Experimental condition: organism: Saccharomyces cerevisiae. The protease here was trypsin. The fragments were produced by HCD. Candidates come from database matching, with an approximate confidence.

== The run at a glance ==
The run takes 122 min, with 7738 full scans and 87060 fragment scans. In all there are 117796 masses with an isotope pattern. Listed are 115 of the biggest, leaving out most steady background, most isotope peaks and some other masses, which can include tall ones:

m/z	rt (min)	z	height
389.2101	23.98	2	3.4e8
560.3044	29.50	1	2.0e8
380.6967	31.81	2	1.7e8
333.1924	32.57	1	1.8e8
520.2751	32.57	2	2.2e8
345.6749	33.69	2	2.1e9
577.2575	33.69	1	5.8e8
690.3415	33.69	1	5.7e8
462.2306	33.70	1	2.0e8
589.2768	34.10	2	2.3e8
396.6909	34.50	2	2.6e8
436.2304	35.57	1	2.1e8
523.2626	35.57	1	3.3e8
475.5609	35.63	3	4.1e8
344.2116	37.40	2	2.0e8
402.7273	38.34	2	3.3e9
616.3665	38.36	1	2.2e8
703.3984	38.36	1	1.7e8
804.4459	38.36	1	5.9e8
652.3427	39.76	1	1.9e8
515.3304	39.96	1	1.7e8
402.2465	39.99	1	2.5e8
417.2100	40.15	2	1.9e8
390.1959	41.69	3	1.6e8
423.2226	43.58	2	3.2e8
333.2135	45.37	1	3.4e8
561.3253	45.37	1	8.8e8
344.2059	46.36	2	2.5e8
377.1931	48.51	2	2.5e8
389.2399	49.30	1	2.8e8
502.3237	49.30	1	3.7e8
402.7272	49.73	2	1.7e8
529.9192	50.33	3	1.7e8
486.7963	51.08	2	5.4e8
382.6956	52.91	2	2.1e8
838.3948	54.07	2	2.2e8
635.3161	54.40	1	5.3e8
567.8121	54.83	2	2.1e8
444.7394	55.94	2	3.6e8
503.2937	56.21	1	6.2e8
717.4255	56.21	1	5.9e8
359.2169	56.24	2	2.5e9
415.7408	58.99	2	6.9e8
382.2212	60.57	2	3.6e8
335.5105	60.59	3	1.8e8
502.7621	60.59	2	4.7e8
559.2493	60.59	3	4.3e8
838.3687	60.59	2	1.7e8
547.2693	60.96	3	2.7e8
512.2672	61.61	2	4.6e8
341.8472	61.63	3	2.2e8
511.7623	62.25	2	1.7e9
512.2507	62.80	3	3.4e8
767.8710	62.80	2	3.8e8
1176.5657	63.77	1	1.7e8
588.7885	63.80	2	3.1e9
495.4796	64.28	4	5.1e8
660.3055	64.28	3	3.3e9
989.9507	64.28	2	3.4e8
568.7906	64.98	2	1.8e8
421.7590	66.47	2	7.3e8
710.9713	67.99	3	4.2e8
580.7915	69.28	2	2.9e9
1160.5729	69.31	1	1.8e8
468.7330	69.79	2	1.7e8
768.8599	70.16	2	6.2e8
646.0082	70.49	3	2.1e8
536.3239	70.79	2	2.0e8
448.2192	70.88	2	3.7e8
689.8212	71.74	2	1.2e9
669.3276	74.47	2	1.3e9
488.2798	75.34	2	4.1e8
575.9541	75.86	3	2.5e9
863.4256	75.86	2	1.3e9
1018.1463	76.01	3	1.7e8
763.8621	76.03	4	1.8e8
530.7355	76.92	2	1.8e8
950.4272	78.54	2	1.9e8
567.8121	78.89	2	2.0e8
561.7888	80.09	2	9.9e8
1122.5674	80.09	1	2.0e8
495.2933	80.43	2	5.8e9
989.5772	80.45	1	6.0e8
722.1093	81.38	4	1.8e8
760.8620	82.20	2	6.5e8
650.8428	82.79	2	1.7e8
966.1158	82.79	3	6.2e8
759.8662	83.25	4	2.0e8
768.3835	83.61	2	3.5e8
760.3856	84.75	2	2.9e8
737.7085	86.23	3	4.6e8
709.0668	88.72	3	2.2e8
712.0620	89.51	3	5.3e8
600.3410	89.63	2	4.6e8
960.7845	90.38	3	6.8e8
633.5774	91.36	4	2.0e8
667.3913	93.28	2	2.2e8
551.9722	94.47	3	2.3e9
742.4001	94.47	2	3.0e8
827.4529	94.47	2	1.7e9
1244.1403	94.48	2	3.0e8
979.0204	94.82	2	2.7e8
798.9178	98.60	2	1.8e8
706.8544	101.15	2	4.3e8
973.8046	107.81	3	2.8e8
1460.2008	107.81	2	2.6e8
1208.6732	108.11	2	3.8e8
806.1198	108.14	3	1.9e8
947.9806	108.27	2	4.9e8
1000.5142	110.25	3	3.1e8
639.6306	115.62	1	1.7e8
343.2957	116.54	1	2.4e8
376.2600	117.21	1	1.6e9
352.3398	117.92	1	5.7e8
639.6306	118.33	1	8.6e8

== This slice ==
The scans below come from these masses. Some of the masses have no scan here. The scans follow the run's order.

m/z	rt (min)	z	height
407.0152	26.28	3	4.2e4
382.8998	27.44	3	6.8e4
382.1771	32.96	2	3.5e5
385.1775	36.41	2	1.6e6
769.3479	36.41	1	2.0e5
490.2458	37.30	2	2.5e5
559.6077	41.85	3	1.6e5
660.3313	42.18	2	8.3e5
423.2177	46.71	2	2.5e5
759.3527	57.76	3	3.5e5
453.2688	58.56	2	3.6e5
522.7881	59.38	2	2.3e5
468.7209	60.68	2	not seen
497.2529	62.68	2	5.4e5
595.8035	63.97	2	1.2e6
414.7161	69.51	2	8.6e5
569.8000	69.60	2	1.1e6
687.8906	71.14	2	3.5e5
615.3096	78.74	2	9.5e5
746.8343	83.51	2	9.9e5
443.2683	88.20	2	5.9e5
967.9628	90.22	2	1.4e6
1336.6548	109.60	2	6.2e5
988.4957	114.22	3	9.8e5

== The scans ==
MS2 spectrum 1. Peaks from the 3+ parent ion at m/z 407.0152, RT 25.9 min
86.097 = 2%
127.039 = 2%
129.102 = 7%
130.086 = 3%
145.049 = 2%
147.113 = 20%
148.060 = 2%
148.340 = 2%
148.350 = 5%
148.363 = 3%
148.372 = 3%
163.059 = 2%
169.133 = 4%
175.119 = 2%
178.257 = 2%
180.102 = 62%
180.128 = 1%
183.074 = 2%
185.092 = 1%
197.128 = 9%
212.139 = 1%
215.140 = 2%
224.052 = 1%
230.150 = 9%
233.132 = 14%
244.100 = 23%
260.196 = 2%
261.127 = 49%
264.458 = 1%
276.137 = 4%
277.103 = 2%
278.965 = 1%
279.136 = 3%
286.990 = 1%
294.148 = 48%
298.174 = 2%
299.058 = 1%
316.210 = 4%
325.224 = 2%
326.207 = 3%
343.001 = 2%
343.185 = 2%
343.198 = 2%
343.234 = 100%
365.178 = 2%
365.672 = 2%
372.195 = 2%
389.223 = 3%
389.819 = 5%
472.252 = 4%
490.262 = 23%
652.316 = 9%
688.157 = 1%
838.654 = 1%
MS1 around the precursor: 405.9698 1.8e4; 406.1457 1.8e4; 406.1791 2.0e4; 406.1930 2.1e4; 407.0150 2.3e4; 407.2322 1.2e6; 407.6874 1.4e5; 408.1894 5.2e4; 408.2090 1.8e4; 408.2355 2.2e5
Putative IDs: unidentified

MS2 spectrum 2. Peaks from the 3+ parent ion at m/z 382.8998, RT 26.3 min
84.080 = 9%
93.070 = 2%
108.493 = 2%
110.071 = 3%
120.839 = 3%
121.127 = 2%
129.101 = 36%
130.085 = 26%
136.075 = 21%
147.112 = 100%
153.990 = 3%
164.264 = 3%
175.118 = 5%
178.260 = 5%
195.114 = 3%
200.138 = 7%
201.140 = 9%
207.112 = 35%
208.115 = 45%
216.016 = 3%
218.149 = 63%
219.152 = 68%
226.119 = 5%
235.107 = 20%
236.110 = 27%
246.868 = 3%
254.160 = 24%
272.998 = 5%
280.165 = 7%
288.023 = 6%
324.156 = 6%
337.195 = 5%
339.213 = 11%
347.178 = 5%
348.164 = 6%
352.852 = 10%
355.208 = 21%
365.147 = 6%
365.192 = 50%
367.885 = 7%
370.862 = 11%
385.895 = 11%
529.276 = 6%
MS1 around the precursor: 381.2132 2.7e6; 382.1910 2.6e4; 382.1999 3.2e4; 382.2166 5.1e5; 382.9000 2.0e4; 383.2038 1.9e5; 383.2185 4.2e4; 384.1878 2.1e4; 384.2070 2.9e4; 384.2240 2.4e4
Putative IDs: no peptide assigned

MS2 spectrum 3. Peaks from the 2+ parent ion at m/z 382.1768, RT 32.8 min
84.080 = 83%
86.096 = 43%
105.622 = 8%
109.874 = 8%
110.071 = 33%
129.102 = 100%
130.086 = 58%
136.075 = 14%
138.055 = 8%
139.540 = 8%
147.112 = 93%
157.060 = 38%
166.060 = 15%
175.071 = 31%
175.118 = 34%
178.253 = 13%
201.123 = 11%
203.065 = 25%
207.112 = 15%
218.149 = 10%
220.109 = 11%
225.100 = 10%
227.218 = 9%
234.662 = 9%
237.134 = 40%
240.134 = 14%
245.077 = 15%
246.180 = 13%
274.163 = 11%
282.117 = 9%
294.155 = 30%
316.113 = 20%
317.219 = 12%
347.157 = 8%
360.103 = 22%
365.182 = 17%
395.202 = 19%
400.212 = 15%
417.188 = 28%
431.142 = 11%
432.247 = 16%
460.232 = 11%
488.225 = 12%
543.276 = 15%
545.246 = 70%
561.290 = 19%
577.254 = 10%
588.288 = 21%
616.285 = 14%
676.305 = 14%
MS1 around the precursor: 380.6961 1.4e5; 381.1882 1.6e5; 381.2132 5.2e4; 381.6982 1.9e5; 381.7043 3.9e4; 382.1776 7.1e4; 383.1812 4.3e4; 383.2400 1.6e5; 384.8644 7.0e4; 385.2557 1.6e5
Putative IDs: {"SDEDAVK": 0.99}
Annotated peaks: y1 = 147.112 | y2 = 246.180 | y3 = 317.219 | y4 = 432.247 | y5 = 561.290 | y6 = 676.305 | b2 = 203.065 | y1-H2O = 129.102 | y1-NH3 = 130.086 | y5-H2O = 543.276 | a2 = 175.071 | int. EDA = 316.113 | int. DED = 360.103 | int. DEDA = 431.142 | immonium K-NH3 = 84.080

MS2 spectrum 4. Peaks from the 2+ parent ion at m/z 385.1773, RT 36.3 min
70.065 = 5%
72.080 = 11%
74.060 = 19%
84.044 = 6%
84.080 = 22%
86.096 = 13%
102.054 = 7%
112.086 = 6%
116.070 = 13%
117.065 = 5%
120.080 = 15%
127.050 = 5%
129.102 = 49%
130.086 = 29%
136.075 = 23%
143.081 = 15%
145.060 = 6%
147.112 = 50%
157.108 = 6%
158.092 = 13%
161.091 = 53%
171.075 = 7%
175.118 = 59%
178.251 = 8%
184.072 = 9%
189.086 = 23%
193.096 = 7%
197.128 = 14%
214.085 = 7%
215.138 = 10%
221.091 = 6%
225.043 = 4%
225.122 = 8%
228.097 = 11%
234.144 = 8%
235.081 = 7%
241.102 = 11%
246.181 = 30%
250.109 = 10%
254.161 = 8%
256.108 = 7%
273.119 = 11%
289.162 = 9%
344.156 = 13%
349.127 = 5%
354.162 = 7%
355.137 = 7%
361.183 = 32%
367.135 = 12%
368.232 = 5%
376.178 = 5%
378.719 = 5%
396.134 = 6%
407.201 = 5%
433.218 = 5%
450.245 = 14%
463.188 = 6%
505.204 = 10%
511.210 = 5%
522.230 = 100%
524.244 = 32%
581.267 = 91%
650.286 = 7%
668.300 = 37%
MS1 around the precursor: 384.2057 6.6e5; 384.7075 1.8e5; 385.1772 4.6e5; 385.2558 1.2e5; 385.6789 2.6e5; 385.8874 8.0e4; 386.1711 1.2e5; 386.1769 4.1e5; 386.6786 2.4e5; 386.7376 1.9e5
Putative IDs: {"TSGYADR": 0.98}
Annotated peaks: y1 = 175.118 | y3 = 361.183 | y4 = 524.244 | y5 = 581.267 | y6 = 668.300 | b2 = 189.086 | y1-H2O = 157.108 | y1-NH3 = 158.092 | y2-NH3 = 273.119 | y3-NH3 = 344.156 | y6-H2O = 650.286 | b2-H2O = 171.075 | b3-H2O = 228.097 | a1 = 74.060 | a2 = 161.091 | int. SG-CO = 117.065 | int. SG-H2O = 127.050 | int. SG = 145.060 | int. GY-CO = 193.096 | int. GY = 221.091 | immonium R-NH3 = 112.086 | immonium Y = 136.075

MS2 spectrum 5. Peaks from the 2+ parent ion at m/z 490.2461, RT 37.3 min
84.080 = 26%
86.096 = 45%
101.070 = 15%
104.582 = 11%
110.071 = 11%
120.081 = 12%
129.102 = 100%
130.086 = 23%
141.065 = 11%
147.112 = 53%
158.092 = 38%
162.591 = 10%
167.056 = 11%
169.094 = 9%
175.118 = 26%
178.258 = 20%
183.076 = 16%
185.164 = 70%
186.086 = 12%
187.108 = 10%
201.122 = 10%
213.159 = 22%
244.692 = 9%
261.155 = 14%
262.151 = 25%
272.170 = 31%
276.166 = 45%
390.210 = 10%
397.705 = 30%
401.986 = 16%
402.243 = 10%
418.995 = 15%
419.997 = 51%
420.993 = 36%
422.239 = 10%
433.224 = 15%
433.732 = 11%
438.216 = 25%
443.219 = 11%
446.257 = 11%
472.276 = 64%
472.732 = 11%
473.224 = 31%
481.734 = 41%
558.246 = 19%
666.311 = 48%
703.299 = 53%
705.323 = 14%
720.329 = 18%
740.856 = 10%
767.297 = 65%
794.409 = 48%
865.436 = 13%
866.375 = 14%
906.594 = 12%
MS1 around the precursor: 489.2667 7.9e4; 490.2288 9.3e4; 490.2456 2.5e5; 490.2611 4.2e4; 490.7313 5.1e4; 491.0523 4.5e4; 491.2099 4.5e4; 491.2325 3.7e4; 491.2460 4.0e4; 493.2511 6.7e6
Putative IDs: {"NAKEDFQK": 0.99}
Annotated peaks: y1 = 147.112 | y3 = 422.239 | y5 = 666.311 | y6 = 794.409 | y6 2+ = 397.705 | y7 = 865.436 | y7 2+ = 433.224 | b2 = 186.086 | b4 = 443.219 | b5 = 558.246 | b6 = 705.323 | y1-H2O = 129.102 | y1-NH3 = 130.086 | a2 = 158.092 | p-NH3 2+ = 481.734 | immonium K-NH3 = 84.080 | immonium Q = 101.070 | immonium F = 120.081

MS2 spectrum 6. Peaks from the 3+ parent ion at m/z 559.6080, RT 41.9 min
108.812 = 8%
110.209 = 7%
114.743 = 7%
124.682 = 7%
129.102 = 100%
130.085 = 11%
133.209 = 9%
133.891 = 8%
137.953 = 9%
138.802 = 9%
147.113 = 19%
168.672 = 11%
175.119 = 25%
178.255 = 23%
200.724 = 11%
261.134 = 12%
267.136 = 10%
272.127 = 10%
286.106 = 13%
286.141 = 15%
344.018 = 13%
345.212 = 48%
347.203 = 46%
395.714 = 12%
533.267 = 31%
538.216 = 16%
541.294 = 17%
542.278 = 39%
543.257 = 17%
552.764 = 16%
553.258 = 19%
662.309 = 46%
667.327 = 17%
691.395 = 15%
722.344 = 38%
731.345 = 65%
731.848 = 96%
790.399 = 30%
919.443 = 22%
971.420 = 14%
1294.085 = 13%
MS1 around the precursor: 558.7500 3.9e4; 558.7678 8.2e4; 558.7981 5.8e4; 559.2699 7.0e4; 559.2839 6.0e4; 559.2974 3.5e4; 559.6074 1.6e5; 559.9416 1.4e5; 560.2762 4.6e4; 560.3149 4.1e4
Putative IDs: {"SKEEVNAEKESEAAR": 0.99}
Annotated peaks: y1 = 175.119 | y5 = 533.267 | y5 2+ = 267.136 | y6 = 662.309 | y7 = 790.399 | y7 2+ = 395.714 | y8 = 919.443 | y10 2+ = 552.764 | y13 2+ = 731.345 | y13-H2O 2+ = 722.344 | y13 2+ isotope = 731.848

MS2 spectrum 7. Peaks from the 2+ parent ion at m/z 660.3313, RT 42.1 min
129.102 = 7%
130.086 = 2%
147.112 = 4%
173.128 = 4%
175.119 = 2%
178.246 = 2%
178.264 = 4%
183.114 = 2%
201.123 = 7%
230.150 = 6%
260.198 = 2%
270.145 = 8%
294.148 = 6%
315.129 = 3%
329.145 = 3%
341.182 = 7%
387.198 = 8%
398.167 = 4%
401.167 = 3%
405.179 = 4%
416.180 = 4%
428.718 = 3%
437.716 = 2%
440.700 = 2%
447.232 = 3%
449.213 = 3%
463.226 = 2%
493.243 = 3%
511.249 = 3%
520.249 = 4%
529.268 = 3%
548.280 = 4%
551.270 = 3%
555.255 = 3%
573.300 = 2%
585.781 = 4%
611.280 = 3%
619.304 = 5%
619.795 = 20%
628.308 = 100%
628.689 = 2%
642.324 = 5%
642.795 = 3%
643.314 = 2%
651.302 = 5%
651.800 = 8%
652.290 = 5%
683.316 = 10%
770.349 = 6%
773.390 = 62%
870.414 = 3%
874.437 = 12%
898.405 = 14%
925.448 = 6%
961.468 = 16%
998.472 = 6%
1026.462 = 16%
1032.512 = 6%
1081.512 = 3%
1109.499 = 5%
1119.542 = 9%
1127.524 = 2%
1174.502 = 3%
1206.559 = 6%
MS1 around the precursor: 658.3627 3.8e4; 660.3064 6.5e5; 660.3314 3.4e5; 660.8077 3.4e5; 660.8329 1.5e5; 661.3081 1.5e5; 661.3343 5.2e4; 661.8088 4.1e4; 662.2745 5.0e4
Putative IDs: {"ISSASTPQTSQGR": 0.99}
Annotated peaks: y1 = 175.119 | y4 = 447.232 | y5 = 548.280 | y7 = 773.390 | y7 2+ = 387.198 | y8 = 874.437 | y8 2+ = 437.716 | y9 = 961.468 | y10 = 1032.512 | y11 = 1119.542 | y12 = 1206.559 | b2 = 201.123 | y8-H2O 2+ = 428.718 | y11-H2O 2+ = 551.270 | b2-H2O = 183.114 | b3-H2O = 270.145 | b4-H2O = 341.182 | b6-H2O = 529.268 | b12-H2O = 1127.524 | a2 = 173.128

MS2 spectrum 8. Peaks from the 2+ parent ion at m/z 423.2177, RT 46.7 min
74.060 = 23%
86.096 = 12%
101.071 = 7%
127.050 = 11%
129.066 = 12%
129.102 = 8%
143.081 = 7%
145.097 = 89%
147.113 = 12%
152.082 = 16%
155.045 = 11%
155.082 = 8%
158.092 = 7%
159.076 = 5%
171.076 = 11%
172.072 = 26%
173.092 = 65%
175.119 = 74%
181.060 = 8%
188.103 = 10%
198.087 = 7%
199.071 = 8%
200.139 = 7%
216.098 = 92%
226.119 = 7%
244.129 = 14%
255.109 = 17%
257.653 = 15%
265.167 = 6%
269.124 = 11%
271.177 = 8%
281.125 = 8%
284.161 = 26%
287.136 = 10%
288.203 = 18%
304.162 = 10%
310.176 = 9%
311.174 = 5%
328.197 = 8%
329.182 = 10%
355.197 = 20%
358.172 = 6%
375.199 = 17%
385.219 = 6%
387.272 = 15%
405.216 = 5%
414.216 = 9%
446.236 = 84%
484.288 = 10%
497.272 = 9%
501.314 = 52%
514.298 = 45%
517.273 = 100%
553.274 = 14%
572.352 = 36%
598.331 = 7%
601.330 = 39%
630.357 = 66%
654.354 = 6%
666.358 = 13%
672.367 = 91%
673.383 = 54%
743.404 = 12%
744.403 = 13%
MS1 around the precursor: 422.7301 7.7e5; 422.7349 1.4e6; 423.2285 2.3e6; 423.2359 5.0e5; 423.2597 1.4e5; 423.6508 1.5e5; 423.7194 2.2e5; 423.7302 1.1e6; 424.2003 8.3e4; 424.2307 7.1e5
Putative IDs: not identified
Seems to contain ions of: TNLAAAER/2 at m/z 423.23, with y1 = 175.119 | b2 = 216.098 | y2 = 304.162 | b3 = 329.182 | y3 = 375.199 | y4 = 446.236 | y5 = 517.273 | y6 = 630.357 | y7 = 744.403

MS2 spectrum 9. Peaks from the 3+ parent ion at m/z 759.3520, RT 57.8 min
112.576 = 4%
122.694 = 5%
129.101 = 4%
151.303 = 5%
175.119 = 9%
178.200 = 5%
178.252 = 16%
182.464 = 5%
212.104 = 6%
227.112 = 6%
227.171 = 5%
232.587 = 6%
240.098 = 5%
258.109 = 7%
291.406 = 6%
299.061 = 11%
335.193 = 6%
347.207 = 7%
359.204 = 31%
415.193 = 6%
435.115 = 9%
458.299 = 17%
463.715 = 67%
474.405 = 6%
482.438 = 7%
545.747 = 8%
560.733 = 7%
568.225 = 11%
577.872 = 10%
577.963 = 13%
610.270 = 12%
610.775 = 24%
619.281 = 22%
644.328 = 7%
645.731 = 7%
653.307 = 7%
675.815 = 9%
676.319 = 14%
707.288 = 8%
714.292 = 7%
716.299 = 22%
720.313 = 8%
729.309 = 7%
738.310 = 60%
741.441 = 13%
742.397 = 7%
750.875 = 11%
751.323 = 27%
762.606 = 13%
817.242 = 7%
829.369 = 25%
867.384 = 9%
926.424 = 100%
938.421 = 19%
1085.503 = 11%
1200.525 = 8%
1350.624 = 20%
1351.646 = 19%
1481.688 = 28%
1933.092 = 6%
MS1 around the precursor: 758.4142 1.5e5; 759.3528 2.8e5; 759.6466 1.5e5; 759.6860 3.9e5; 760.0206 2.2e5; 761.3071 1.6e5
Putative IDs: {"EQDKGHIGDQELPPEEDPSR": 0.90}
Annotated peaks: y1 = 175.119 | y3 = 359.204 | y7 = 829.369 | y7 2+ = 415.193 | y8 = 926.424 | y8 2+ = 463.715 | b2 = 258.109 | b11 2+ = 619.281 | b12 = 1350.624 | b12 2+ = 675.815 | b2-H2O = 240.098 | b10-H2O 2+ = 545.747 | b11-H2O 2+ = 610.270 | int. PPEED = 568.225 | b12 2+ isotope = 676.319

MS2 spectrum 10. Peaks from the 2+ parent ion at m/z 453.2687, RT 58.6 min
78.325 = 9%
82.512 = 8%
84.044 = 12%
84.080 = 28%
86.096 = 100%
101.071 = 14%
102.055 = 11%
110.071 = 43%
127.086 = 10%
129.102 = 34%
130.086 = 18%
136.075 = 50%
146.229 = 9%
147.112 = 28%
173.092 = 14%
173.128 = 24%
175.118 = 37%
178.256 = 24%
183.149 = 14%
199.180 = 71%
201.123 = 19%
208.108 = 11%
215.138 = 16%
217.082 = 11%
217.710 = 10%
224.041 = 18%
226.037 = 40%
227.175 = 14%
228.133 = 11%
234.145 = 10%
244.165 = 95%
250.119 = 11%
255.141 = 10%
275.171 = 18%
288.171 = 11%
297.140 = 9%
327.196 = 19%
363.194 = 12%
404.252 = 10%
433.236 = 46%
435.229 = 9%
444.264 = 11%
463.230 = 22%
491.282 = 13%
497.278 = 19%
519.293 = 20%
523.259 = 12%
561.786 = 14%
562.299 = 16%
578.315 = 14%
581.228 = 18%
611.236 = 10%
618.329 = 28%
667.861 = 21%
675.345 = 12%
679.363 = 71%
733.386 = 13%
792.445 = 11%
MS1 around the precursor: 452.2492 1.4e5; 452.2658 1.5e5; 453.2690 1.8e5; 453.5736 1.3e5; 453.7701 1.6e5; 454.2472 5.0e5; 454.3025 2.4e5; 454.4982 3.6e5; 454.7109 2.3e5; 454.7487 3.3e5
Putative IDs: {"LLTSSGISK": 0.99}
Annotated peaks: y1 = 147.112 | y2 = 234.145 | y4 = 404.252 | y5 = 491.282 | y6 = 578.315 | y7 = 679.363 | y8 = 792.445 | b2 = 227.175 | y1-H2O = 129.102 | y1-NH3 = 130.086 | a2 = 199.180 | p-H2O 2+ = 444.264 | immonium K-NH3 = 84.080 | immonium L/I = 86.096

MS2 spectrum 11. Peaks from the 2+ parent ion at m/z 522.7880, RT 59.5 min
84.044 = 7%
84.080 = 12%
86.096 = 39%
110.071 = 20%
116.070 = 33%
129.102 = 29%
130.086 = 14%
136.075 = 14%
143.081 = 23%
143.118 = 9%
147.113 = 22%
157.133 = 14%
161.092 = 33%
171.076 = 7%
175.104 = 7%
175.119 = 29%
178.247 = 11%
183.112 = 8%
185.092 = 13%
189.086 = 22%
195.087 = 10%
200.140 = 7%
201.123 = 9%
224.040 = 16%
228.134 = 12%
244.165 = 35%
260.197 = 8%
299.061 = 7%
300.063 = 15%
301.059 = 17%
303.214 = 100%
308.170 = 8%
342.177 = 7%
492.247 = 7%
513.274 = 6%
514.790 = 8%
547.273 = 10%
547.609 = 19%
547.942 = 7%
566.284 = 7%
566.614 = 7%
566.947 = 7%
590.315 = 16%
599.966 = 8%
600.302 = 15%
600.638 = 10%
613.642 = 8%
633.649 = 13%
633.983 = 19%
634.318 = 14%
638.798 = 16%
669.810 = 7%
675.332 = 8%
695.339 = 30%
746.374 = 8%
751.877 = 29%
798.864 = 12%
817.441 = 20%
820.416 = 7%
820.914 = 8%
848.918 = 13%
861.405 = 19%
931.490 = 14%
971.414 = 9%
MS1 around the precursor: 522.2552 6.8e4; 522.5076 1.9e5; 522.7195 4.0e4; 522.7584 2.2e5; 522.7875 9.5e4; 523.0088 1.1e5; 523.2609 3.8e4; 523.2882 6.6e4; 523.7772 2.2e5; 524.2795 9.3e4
Putative IDs: {"LNNITNEVK": 0.99}
Annotated peaks: y1 = 147.113 | y5 = 590.315 | y7 = 817.441 | y8 = 931.490 | b2 = 228.134 | b3 = 342.177 | y1-H2O = 129.102 | y1-NH3 = 130.086 | a2 = 200.140 | immonium E-H2O = 84.044 | immonium K-NH3 = 84.080 | immonium L/I = 86.096

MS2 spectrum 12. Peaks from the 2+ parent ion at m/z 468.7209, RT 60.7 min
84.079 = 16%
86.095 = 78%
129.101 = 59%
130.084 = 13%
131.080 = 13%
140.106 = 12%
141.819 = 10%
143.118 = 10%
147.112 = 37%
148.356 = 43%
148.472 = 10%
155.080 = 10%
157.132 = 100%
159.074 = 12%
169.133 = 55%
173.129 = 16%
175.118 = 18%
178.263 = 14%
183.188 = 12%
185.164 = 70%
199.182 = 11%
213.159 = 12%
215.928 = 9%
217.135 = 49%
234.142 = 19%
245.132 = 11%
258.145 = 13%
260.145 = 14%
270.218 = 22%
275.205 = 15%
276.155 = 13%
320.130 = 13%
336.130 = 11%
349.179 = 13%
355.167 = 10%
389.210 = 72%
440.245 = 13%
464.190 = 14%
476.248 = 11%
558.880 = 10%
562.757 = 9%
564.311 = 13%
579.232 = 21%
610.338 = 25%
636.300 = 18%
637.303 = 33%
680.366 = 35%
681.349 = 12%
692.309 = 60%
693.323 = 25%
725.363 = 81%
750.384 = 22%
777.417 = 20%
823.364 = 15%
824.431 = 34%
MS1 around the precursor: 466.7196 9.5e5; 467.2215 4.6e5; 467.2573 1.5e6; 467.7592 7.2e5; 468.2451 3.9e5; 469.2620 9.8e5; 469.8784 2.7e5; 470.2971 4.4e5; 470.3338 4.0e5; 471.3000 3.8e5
Putative IDs: {"LMIDDDSK": 0.99}
Annotated peaks: y1 = 147.112 | y2 = 234.142 | y4 = 464.190 | y5 = 579.232 | y6 = 692.309 | y7 = 823.364 | b2 = 245.132 | y1-H2O = 129.101 | y1-NH3 = 130.084 | a2 = 217.135 | immonium K-NH3 = 84.079 | immonium L/I = 86.095

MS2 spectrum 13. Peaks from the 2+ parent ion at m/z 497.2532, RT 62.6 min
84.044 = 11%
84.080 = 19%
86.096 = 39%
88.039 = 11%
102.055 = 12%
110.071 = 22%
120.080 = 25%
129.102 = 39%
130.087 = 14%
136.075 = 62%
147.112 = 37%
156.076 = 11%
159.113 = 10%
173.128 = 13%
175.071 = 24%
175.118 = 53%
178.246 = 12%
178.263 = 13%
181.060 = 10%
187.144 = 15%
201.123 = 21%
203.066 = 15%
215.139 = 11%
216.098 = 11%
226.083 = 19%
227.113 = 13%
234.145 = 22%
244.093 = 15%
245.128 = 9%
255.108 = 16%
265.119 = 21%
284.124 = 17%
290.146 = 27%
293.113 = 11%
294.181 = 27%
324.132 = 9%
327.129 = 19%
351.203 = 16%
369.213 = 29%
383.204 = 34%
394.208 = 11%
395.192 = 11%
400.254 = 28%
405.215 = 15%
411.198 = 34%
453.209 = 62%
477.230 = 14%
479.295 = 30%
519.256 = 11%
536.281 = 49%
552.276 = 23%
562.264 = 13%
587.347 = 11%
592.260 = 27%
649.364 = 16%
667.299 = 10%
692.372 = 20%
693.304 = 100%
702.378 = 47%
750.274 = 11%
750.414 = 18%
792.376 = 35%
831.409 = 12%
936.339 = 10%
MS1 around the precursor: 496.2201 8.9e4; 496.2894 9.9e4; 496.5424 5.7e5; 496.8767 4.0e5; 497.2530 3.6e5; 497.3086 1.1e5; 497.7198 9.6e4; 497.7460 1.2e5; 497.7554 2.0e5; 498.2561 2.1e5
Putative IDs: {"ENTLNQFK": 0.99}
Annotated peaks: y1 = 147.112 | y2 = 294.181 | y4 = 536.281 | y5 = 649.364 | y6 = 750.414 | b2 = 244.093 | y1-H2O = 129.102 | y1-NH3 = 130.087 | y3-NH3 = 405.215 | y4-NH3 = 519.256 | b2-H2O = 226.083 | b3-H2O = 327.129 | a1 = 102.055 | a2 = 216.098 | immonium E-H2O = 84.044 | immonium K-NH3 = 84.080 | immonium L/I = 86.096 | immonium F = 120.080

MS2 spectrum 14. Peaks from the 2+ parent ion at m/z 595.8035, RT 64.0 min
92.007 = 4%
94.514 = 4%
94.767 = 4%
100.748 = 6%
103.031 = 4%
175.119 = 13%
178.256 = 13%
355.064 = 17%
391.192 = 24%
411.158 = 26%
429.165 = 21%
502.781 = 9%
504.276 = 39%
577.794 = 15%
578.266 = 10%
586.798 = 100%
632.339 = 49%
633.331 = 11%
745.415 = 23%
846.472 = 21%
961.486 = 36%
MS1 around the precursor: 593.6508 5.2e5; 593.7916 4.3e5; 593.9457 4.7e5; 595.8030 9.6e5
Putative IDs: {"QTDTLQLSER": 0.99}
Annotated peaks: y1 = 175.119 | y3 = 391.192 | y4 = 504.276 | y5 = 632.339 | y6 = 745.415 | y7 = 846.472 | y8 = 961.486 | b4-NH3 = 429.165 | p-H2O 2+ = 586.798

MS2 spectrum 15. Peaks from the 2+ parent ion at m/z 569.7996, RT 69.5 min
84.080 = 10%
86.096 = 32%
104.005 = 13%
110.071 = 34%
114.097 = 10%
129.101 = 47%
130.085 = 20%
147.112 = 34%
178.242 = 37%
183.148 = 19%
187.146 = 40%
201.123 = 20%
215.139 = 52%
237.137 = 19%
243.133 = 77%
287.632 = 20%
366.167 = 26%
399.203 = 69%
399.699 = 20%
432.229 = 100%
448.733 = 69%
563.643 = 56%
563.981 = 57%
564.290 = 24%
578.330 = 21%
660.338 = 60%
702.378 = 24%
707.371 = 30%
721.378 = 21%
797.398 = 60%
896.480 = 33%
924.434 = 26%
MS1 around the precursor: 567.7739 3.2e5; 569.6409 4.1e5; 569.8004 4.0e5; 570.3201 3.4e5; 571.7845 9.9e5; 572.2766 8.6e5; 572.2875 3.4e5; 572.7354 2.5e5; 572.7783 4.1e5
Putative IDs: {"LEVHVEPGMK": 0.99}
Annotated peaks: y1 = 147.112 | y4 = 432.229 | y6 = 660.338 | y7 = 797.398 | y7 2+ = 399.203 | y8 2+ = 448.733 | b2 = 243.133 | b5 = 578.330 | b6 = 707.371 | y1-H2O = 129.101 | y1-NH3 = 130.085 | a2 = 215.139 | int. VH = 237.137 | immonium K-NH3 = 84.080 | immonium L/I = 86.096 | immonium H = 110.071

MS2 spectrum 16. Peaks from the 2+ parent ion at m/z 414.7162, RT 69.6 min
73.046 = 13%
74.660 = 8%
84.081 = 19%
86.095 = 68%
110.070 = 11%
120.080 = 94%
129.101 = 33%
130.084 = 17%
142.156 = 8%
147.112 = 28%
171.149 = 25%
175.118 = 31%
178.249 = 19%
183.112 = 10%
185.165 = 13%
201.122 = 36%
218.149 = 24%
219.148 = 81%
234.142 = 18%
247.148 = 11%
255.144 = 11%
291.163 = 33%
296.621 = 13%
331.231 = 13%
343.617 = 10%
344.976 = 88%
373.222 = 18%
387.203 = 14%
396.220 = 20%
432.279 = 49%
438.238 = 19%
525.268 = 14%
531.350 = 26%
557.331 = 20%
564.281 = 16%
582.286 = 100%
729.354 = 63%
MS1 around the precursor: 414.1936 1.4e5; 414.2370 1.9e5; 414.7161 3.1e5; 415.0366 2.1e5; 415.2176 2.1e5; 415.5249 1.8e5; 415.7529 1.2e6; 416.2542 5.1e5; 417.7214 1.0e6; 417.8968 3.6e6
Putative IDs: {"VFGSFGSK": 0.99}
Annotated peaks: y1 = 147.112 | y2 = 234.142 | y3 = 291.163 | y4 = 438.238 | y5 = 525.268 | y6 = 582.286 | y7 = 729.354 | b2 = 247.148 | y1-H2O = 129.101 | y1-NH3 = 130.084 | y6-H2O = 564.281 | a2 = 219.148 | immonium K-NH3 = 84.081 | immonium F = 120.080

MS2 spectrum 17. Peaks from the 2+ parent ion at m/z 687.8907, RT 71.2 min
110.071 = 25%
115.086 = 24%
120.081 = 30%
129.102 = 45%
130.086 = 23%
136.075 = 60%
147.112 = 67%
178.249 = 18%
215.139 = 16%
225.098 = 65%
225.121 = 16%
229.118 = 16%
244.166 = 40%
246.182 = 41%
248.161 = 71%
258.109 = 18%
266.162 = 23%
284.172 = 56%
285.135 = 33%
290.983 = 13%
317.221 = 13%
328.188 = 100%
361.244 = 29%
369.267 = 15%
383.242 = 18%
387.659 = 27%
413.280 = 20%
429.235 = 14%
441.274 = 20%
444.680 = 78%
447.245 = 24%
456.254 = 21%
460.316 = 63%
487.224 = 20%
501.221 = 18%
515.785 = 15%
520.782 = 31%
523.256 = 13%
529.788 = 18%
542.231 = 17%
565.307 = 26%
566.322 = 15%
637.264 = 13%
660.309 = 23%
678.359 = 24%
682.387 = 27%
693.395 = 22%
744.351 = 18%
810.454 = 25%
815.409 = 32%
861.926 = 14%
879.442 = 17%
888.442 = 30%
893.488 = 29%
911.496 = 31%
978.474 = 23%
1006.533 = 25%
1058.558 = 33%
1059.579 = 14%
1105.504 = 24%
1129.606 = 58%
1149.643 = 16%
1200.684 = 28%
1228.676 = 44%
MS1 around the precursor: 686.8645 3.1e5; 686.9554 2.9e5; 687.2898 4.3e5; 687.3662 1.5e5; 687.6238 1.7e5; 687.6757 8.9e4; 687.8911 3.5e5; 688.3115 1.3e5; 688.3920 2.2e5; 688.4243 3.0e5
Putative IDs: {"LVRPTDGATFAVK": 0.99}
Annotated peaks: y1 = 147.112 | y2 = 246.182 | y3 = 317.221 | y7 = 693.395 | y10 = 1006.533 | b3 = 369.267 | b6 = 682.387 | b8 = 810.454 | b9 = 911.496 | b9 2+ = 456.254 | b10 = 1058.558 | b10 2+ = 529.788 | b11 = 1129.606 | b11 2+ = 565.307 | b12 = 1228.676 | y1-H2O = 129.102 | y1-NH3 = 130.086 | b9-H2O = 893.488 | b9-H2O 2+ = 447.245 | b10-H2O 2+ = 520.782 | a12 = 1200.684 | immonium F = 120.081

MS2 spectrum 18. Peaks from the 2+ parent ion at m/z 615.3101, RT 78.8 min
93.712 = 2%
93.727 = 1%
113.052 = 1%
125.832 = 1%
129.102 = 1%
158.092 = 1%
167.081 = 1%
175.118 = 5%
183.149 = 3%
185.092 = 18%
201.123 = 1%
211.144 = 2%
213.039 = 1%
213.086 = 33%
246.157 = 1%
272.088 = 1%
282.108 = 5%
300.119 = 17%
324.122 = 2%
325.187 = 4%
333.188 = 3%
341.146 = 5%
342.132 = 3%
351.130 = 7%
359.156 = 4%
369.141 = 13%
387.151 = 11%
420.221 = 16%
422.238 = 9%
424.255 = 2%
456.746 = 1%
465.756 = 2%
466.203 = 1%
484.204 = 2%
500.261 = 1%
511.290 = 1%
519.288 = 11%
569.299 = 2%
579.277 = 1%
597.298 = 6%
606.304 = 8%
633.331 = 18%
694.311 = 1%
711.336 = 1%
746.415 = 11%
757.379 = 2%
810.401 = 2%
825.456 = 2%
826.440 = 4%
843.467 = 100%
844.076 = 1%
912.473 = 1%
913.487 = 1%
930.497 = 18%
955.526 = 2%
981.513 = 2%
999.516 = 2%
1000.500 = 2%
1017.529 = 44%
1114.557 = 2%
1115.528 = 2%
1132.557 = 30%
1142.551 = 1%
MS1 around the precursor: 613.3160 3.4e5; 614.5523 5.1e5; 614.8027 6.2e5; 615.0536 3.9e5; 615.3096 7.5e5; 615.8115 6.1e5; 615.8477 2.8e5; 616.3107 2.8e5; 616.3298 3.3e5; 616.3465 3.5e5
Putative IDs: {"PDSSPLNVSSAR": 0.99}
Annotated peaks: y1 = 175.118 | y2 = 246.157 | y3 = 333.188 | y4 = 420.221 | y5 = 519.288 | y6 = 633.331 | y7 = 746.415 | y8 = 843.467 | y8 2+ = 422.238 | y9 = 930.497 | y9 2+ = 465.756 | y10 = 1017.529 | y11 = 1132.557 | b2 = 213.086 | b3 = 300.119 | b4 = 387.151 | b5 = 484.204 | b7 = 711.336 | b8 = 810.401 | y1-NH3 = 158.092 | y8-H2O = 825.456 | y8-NH3 = 826.440 | y9-H2O 2+ = 456.746 | y10-H2O = 999.516 | y10-NH3 = 1000.500 | y10-H2O 2+ = 500.261 | y11-H2O = 1114.557 | y11-NH3 = 1115.528 | b3-H2O = 282.108 | b4-H2O = 369.141 | b6-H2O = 579.277 | b7-NH3 = 694.311 | a2 = 185.092 | a4 = 359.156 | p-H2O 2+ = 606.304 | int. PL-CO = 183.149 | int. PL = 211.144 | int. PLN = 325.187 | int. PLNV = 424.255 | int. PLNVS = 511.290

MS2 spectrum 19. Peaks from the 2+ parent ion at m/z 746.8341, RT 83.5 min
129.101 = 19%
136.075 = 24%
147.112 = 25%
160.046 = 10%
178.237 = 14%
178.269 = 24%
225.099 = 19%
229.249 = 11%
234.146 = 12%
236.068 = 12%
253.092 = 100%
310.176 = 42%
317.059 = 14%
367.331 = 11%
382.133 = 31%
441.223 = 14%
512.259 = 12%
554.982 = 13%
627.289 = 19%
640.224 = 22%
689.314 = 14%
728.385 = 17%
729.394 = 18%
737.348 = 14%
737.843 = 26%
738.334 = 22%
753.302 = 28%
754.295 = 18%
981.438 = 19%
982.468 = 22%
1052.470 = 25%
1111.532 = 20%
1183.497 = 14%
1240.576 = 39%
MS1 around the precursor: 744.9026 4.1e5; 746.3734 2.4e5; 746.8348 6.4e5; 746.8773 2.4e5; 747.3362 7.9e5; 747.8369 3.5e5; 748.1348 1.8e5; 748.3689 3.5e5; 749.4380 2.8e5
Putative IDs: {"DHEEELIDAMYK": 0.99}
Annotated peaks: y1 = 147.112 | y2 = 310.176 | y3 = 441.223 | y4 = 512.259 | y5 = 627.289 | y9 = 1111.532 | y10 = 1240.576 | y11 2+ = 689.314 | b2 = 253.092 | b3 = 382.133 | b5 = 640.224 | b6 = 753.302 | b9 = 1052.470 | b10 = 1183.497 | y1-H2O = 129.101 | a2 = 225.099 | p-H2O 2+ = 737.843 | p-NH3 2+ = 738.334 | immonium Y = 136.075

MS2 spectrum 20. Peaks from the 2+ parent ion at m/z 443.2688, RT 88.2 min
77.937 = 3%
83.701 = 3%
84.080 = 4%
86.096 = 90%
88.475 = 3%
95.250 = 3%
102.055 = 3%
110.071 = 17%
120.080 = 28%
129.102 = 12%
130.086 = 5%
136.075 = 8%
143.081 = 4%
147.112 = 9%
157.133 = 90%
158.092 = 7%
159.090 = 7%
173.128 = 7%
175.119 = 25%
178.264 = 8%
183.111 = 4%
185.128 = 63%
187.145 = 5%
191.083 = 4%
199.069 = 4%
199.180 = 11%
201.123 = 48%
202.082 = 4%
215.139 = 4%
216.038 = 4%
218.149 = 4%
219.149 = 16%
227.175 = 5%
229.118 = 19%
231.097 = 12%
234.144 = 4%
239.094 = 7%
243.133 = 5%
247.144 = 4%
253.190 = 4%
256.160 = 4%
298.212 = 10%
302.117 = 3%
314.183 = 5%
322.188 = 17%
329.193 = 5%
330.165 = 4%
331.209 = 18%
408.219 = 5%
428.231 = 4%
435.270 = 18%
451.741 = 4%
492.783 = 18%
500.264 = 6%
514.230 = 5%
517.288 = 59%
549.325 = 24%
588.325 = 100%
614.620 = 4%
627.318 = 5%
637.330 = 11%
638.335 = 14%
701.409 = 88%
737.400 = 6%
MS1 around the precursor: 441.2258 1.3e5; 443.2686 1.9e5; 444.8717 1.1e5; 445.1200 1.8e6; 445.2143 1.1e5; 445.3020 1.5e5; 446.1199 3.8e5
Putative IDs: {"ALIAWGVR": 0.85, "other": 0.15}
Annotated peaks: y1 = 175.119 | y3 = 331.209 | y4 = 517.288 | y5 = 588.325 | y6 = 701.409 | b2 = 185.128 | b3 = 298.212 | y1-NH3 = 158.092 | y3-NH3 = 314.183 | y4-NH3 = 500.264 | a2 = 157.133 | int. LI-CO = 199.180 | int. LI = 227.175 | int. IAWG = 428.231 | immonium L/I = 86.096 | immonium W = 159.090

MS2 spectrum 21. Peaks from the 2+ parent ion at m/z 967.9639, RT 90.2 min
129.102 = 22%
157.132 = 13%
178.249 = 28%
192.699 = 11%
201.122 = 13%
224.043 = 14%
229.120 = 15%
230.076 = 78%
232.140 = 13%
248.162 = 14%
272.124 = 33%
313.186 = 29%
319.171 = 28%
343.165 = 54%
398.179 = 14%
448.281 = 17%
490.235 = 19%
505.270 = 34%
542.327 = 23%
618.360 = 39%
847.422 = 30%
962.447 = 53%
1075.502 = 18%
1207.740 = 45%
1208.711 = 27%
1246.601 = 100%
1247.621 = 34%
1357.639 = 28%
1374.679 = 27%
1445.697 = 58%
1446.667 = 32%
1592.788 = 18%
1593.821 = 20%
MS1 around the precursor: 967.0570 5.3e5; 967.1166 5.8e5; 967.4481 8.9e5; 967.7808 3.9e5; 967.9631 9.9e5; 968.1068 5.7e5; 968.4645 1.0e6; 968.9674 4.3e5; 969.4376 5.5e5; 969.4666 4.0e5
Putative IDs: {"DNLFAQGNIDNDLSVSGR": 0.99}
Annotated peaks: y2 = 232.140 | y3 = 319.171 | y5 = 505.270 | y6 = 618.360 | y8 = 847.422 | y9 = 962.447 | y12 = 1246.601 | y13 = 1374.679 | y14 = 1445.697 | y15 = 1592.788 | b2 = 230.076 | b3 = 343.165 | b4 = 490.235 | y13-NH3 = 1357.639 | int. LS = 201.122 | int. ID = 229.120

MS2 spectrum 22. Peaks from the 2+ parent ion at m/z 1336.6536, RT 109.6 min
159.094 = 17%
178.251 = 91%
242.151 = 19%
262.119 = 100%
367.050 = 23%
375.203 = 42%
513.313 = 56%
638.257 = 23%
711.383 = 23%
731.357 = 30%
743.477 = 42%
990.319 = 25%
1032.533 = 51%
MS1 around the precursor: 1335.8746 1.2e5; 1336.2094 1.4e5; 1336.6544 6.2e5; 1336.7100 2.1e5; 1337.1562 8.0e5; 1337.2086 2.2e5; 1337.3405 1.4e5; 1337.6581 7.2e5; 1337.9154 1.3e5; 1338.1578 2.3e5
Putative IDs: {"FNIQPTWSFNELYSTINNELNK": 0.60, "other": 0.40}
Annotated peaks: y6 = 731.357 | y9 = 1032.533 | b2 = 262.119 | b3 = 375.203 | int. IQ = 242.151 | immonium W = 159.094

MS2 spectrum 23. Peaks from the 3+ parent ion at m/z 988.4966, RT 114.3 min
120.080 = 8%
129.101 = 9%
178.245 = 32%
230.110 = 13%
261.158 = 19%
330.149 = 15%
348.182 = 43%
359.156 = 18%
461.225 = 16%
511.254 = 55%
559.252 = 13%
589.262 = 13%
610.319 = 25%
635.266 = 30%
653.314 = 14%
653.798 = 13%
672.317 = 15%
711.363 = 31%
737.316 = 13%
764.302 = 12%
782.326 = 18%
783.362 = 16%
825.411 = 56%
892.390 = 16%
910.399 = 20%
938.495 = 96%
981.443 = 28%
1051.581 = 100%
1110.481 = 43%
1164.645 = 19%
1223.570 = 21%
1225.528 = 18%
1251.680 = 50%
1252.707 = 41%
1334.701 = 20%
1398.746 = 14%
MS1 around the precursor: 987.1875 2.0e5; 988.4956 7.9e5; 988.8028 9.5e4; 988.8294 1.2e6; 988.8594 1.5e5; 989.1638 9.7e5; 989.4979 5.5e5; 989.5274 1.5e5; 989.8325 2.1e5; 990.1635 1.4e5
Putative IDs: {"AGETFEFQAEITQLM[Oxidation]SLIINTVYSNK": 0.99}
Annotated peaks: y2 = 261.158 | y3 = 348.182 | y4 = 511.254 | y5 = 610.319 | y6 = 711.363 | y7 = 825.411 | y8 = 938.495 | y9 = 1051.581 | y10 = 1164.645 | y11 = 1251.680 | y12 = 1398.746 | b4 = 359.156 | b6 = 635.266 | b7 = 782.326 | b8 = 910.399 | b9 = 981.443 | b10 = 1110.481 | b11 = 1223.570 | y1-H2O = 129.101 | b8-H2O = 892.390 | a3 = 230.110 | immonium F = 120.080

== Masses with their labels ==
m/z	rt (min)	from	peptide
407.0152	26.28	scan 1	not assigned
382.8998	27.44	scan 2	not assigned
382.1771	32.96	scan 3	SDEDAVK
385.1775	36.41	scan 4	TSGYADR
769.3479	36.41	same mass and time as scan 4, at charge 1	TSGYADR
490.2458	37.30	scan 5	NAKEDFQK
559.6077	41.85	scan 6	SKEEVNAEKESEAAR
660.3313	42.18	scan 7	ISSASTPQTSQGR
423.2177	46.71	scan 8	not assigned
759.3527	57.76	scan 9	EQDKGHIGDQELPPEEDPSR
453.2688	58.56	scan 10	LLTSSGISK
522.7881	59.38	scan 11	LNNITNEVK
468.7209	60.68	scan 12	LMIDDDSK
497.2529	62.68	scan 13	ENTLNQFK
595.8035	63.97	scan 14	QTDTLQLSER
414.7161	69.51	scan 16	VFGSFGSK
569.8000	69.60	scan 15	LEVHVEPGMK
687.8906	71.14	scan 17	LVRPTDGATFAVK
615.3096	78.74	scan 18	PDSSPLNVSSAR
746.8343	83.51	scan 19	DHEEELIDAMYK
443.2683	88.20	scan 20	ALIAWGVR
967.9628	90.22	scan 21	DNLFAQGNIDNDLSVSGR
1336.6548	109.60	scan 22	FNIQPTWSFNELYSTINNELNK (uncertain)
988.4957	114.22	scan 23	AGETFEFQAEITQLM[Oxidation]SLIINTVYSNK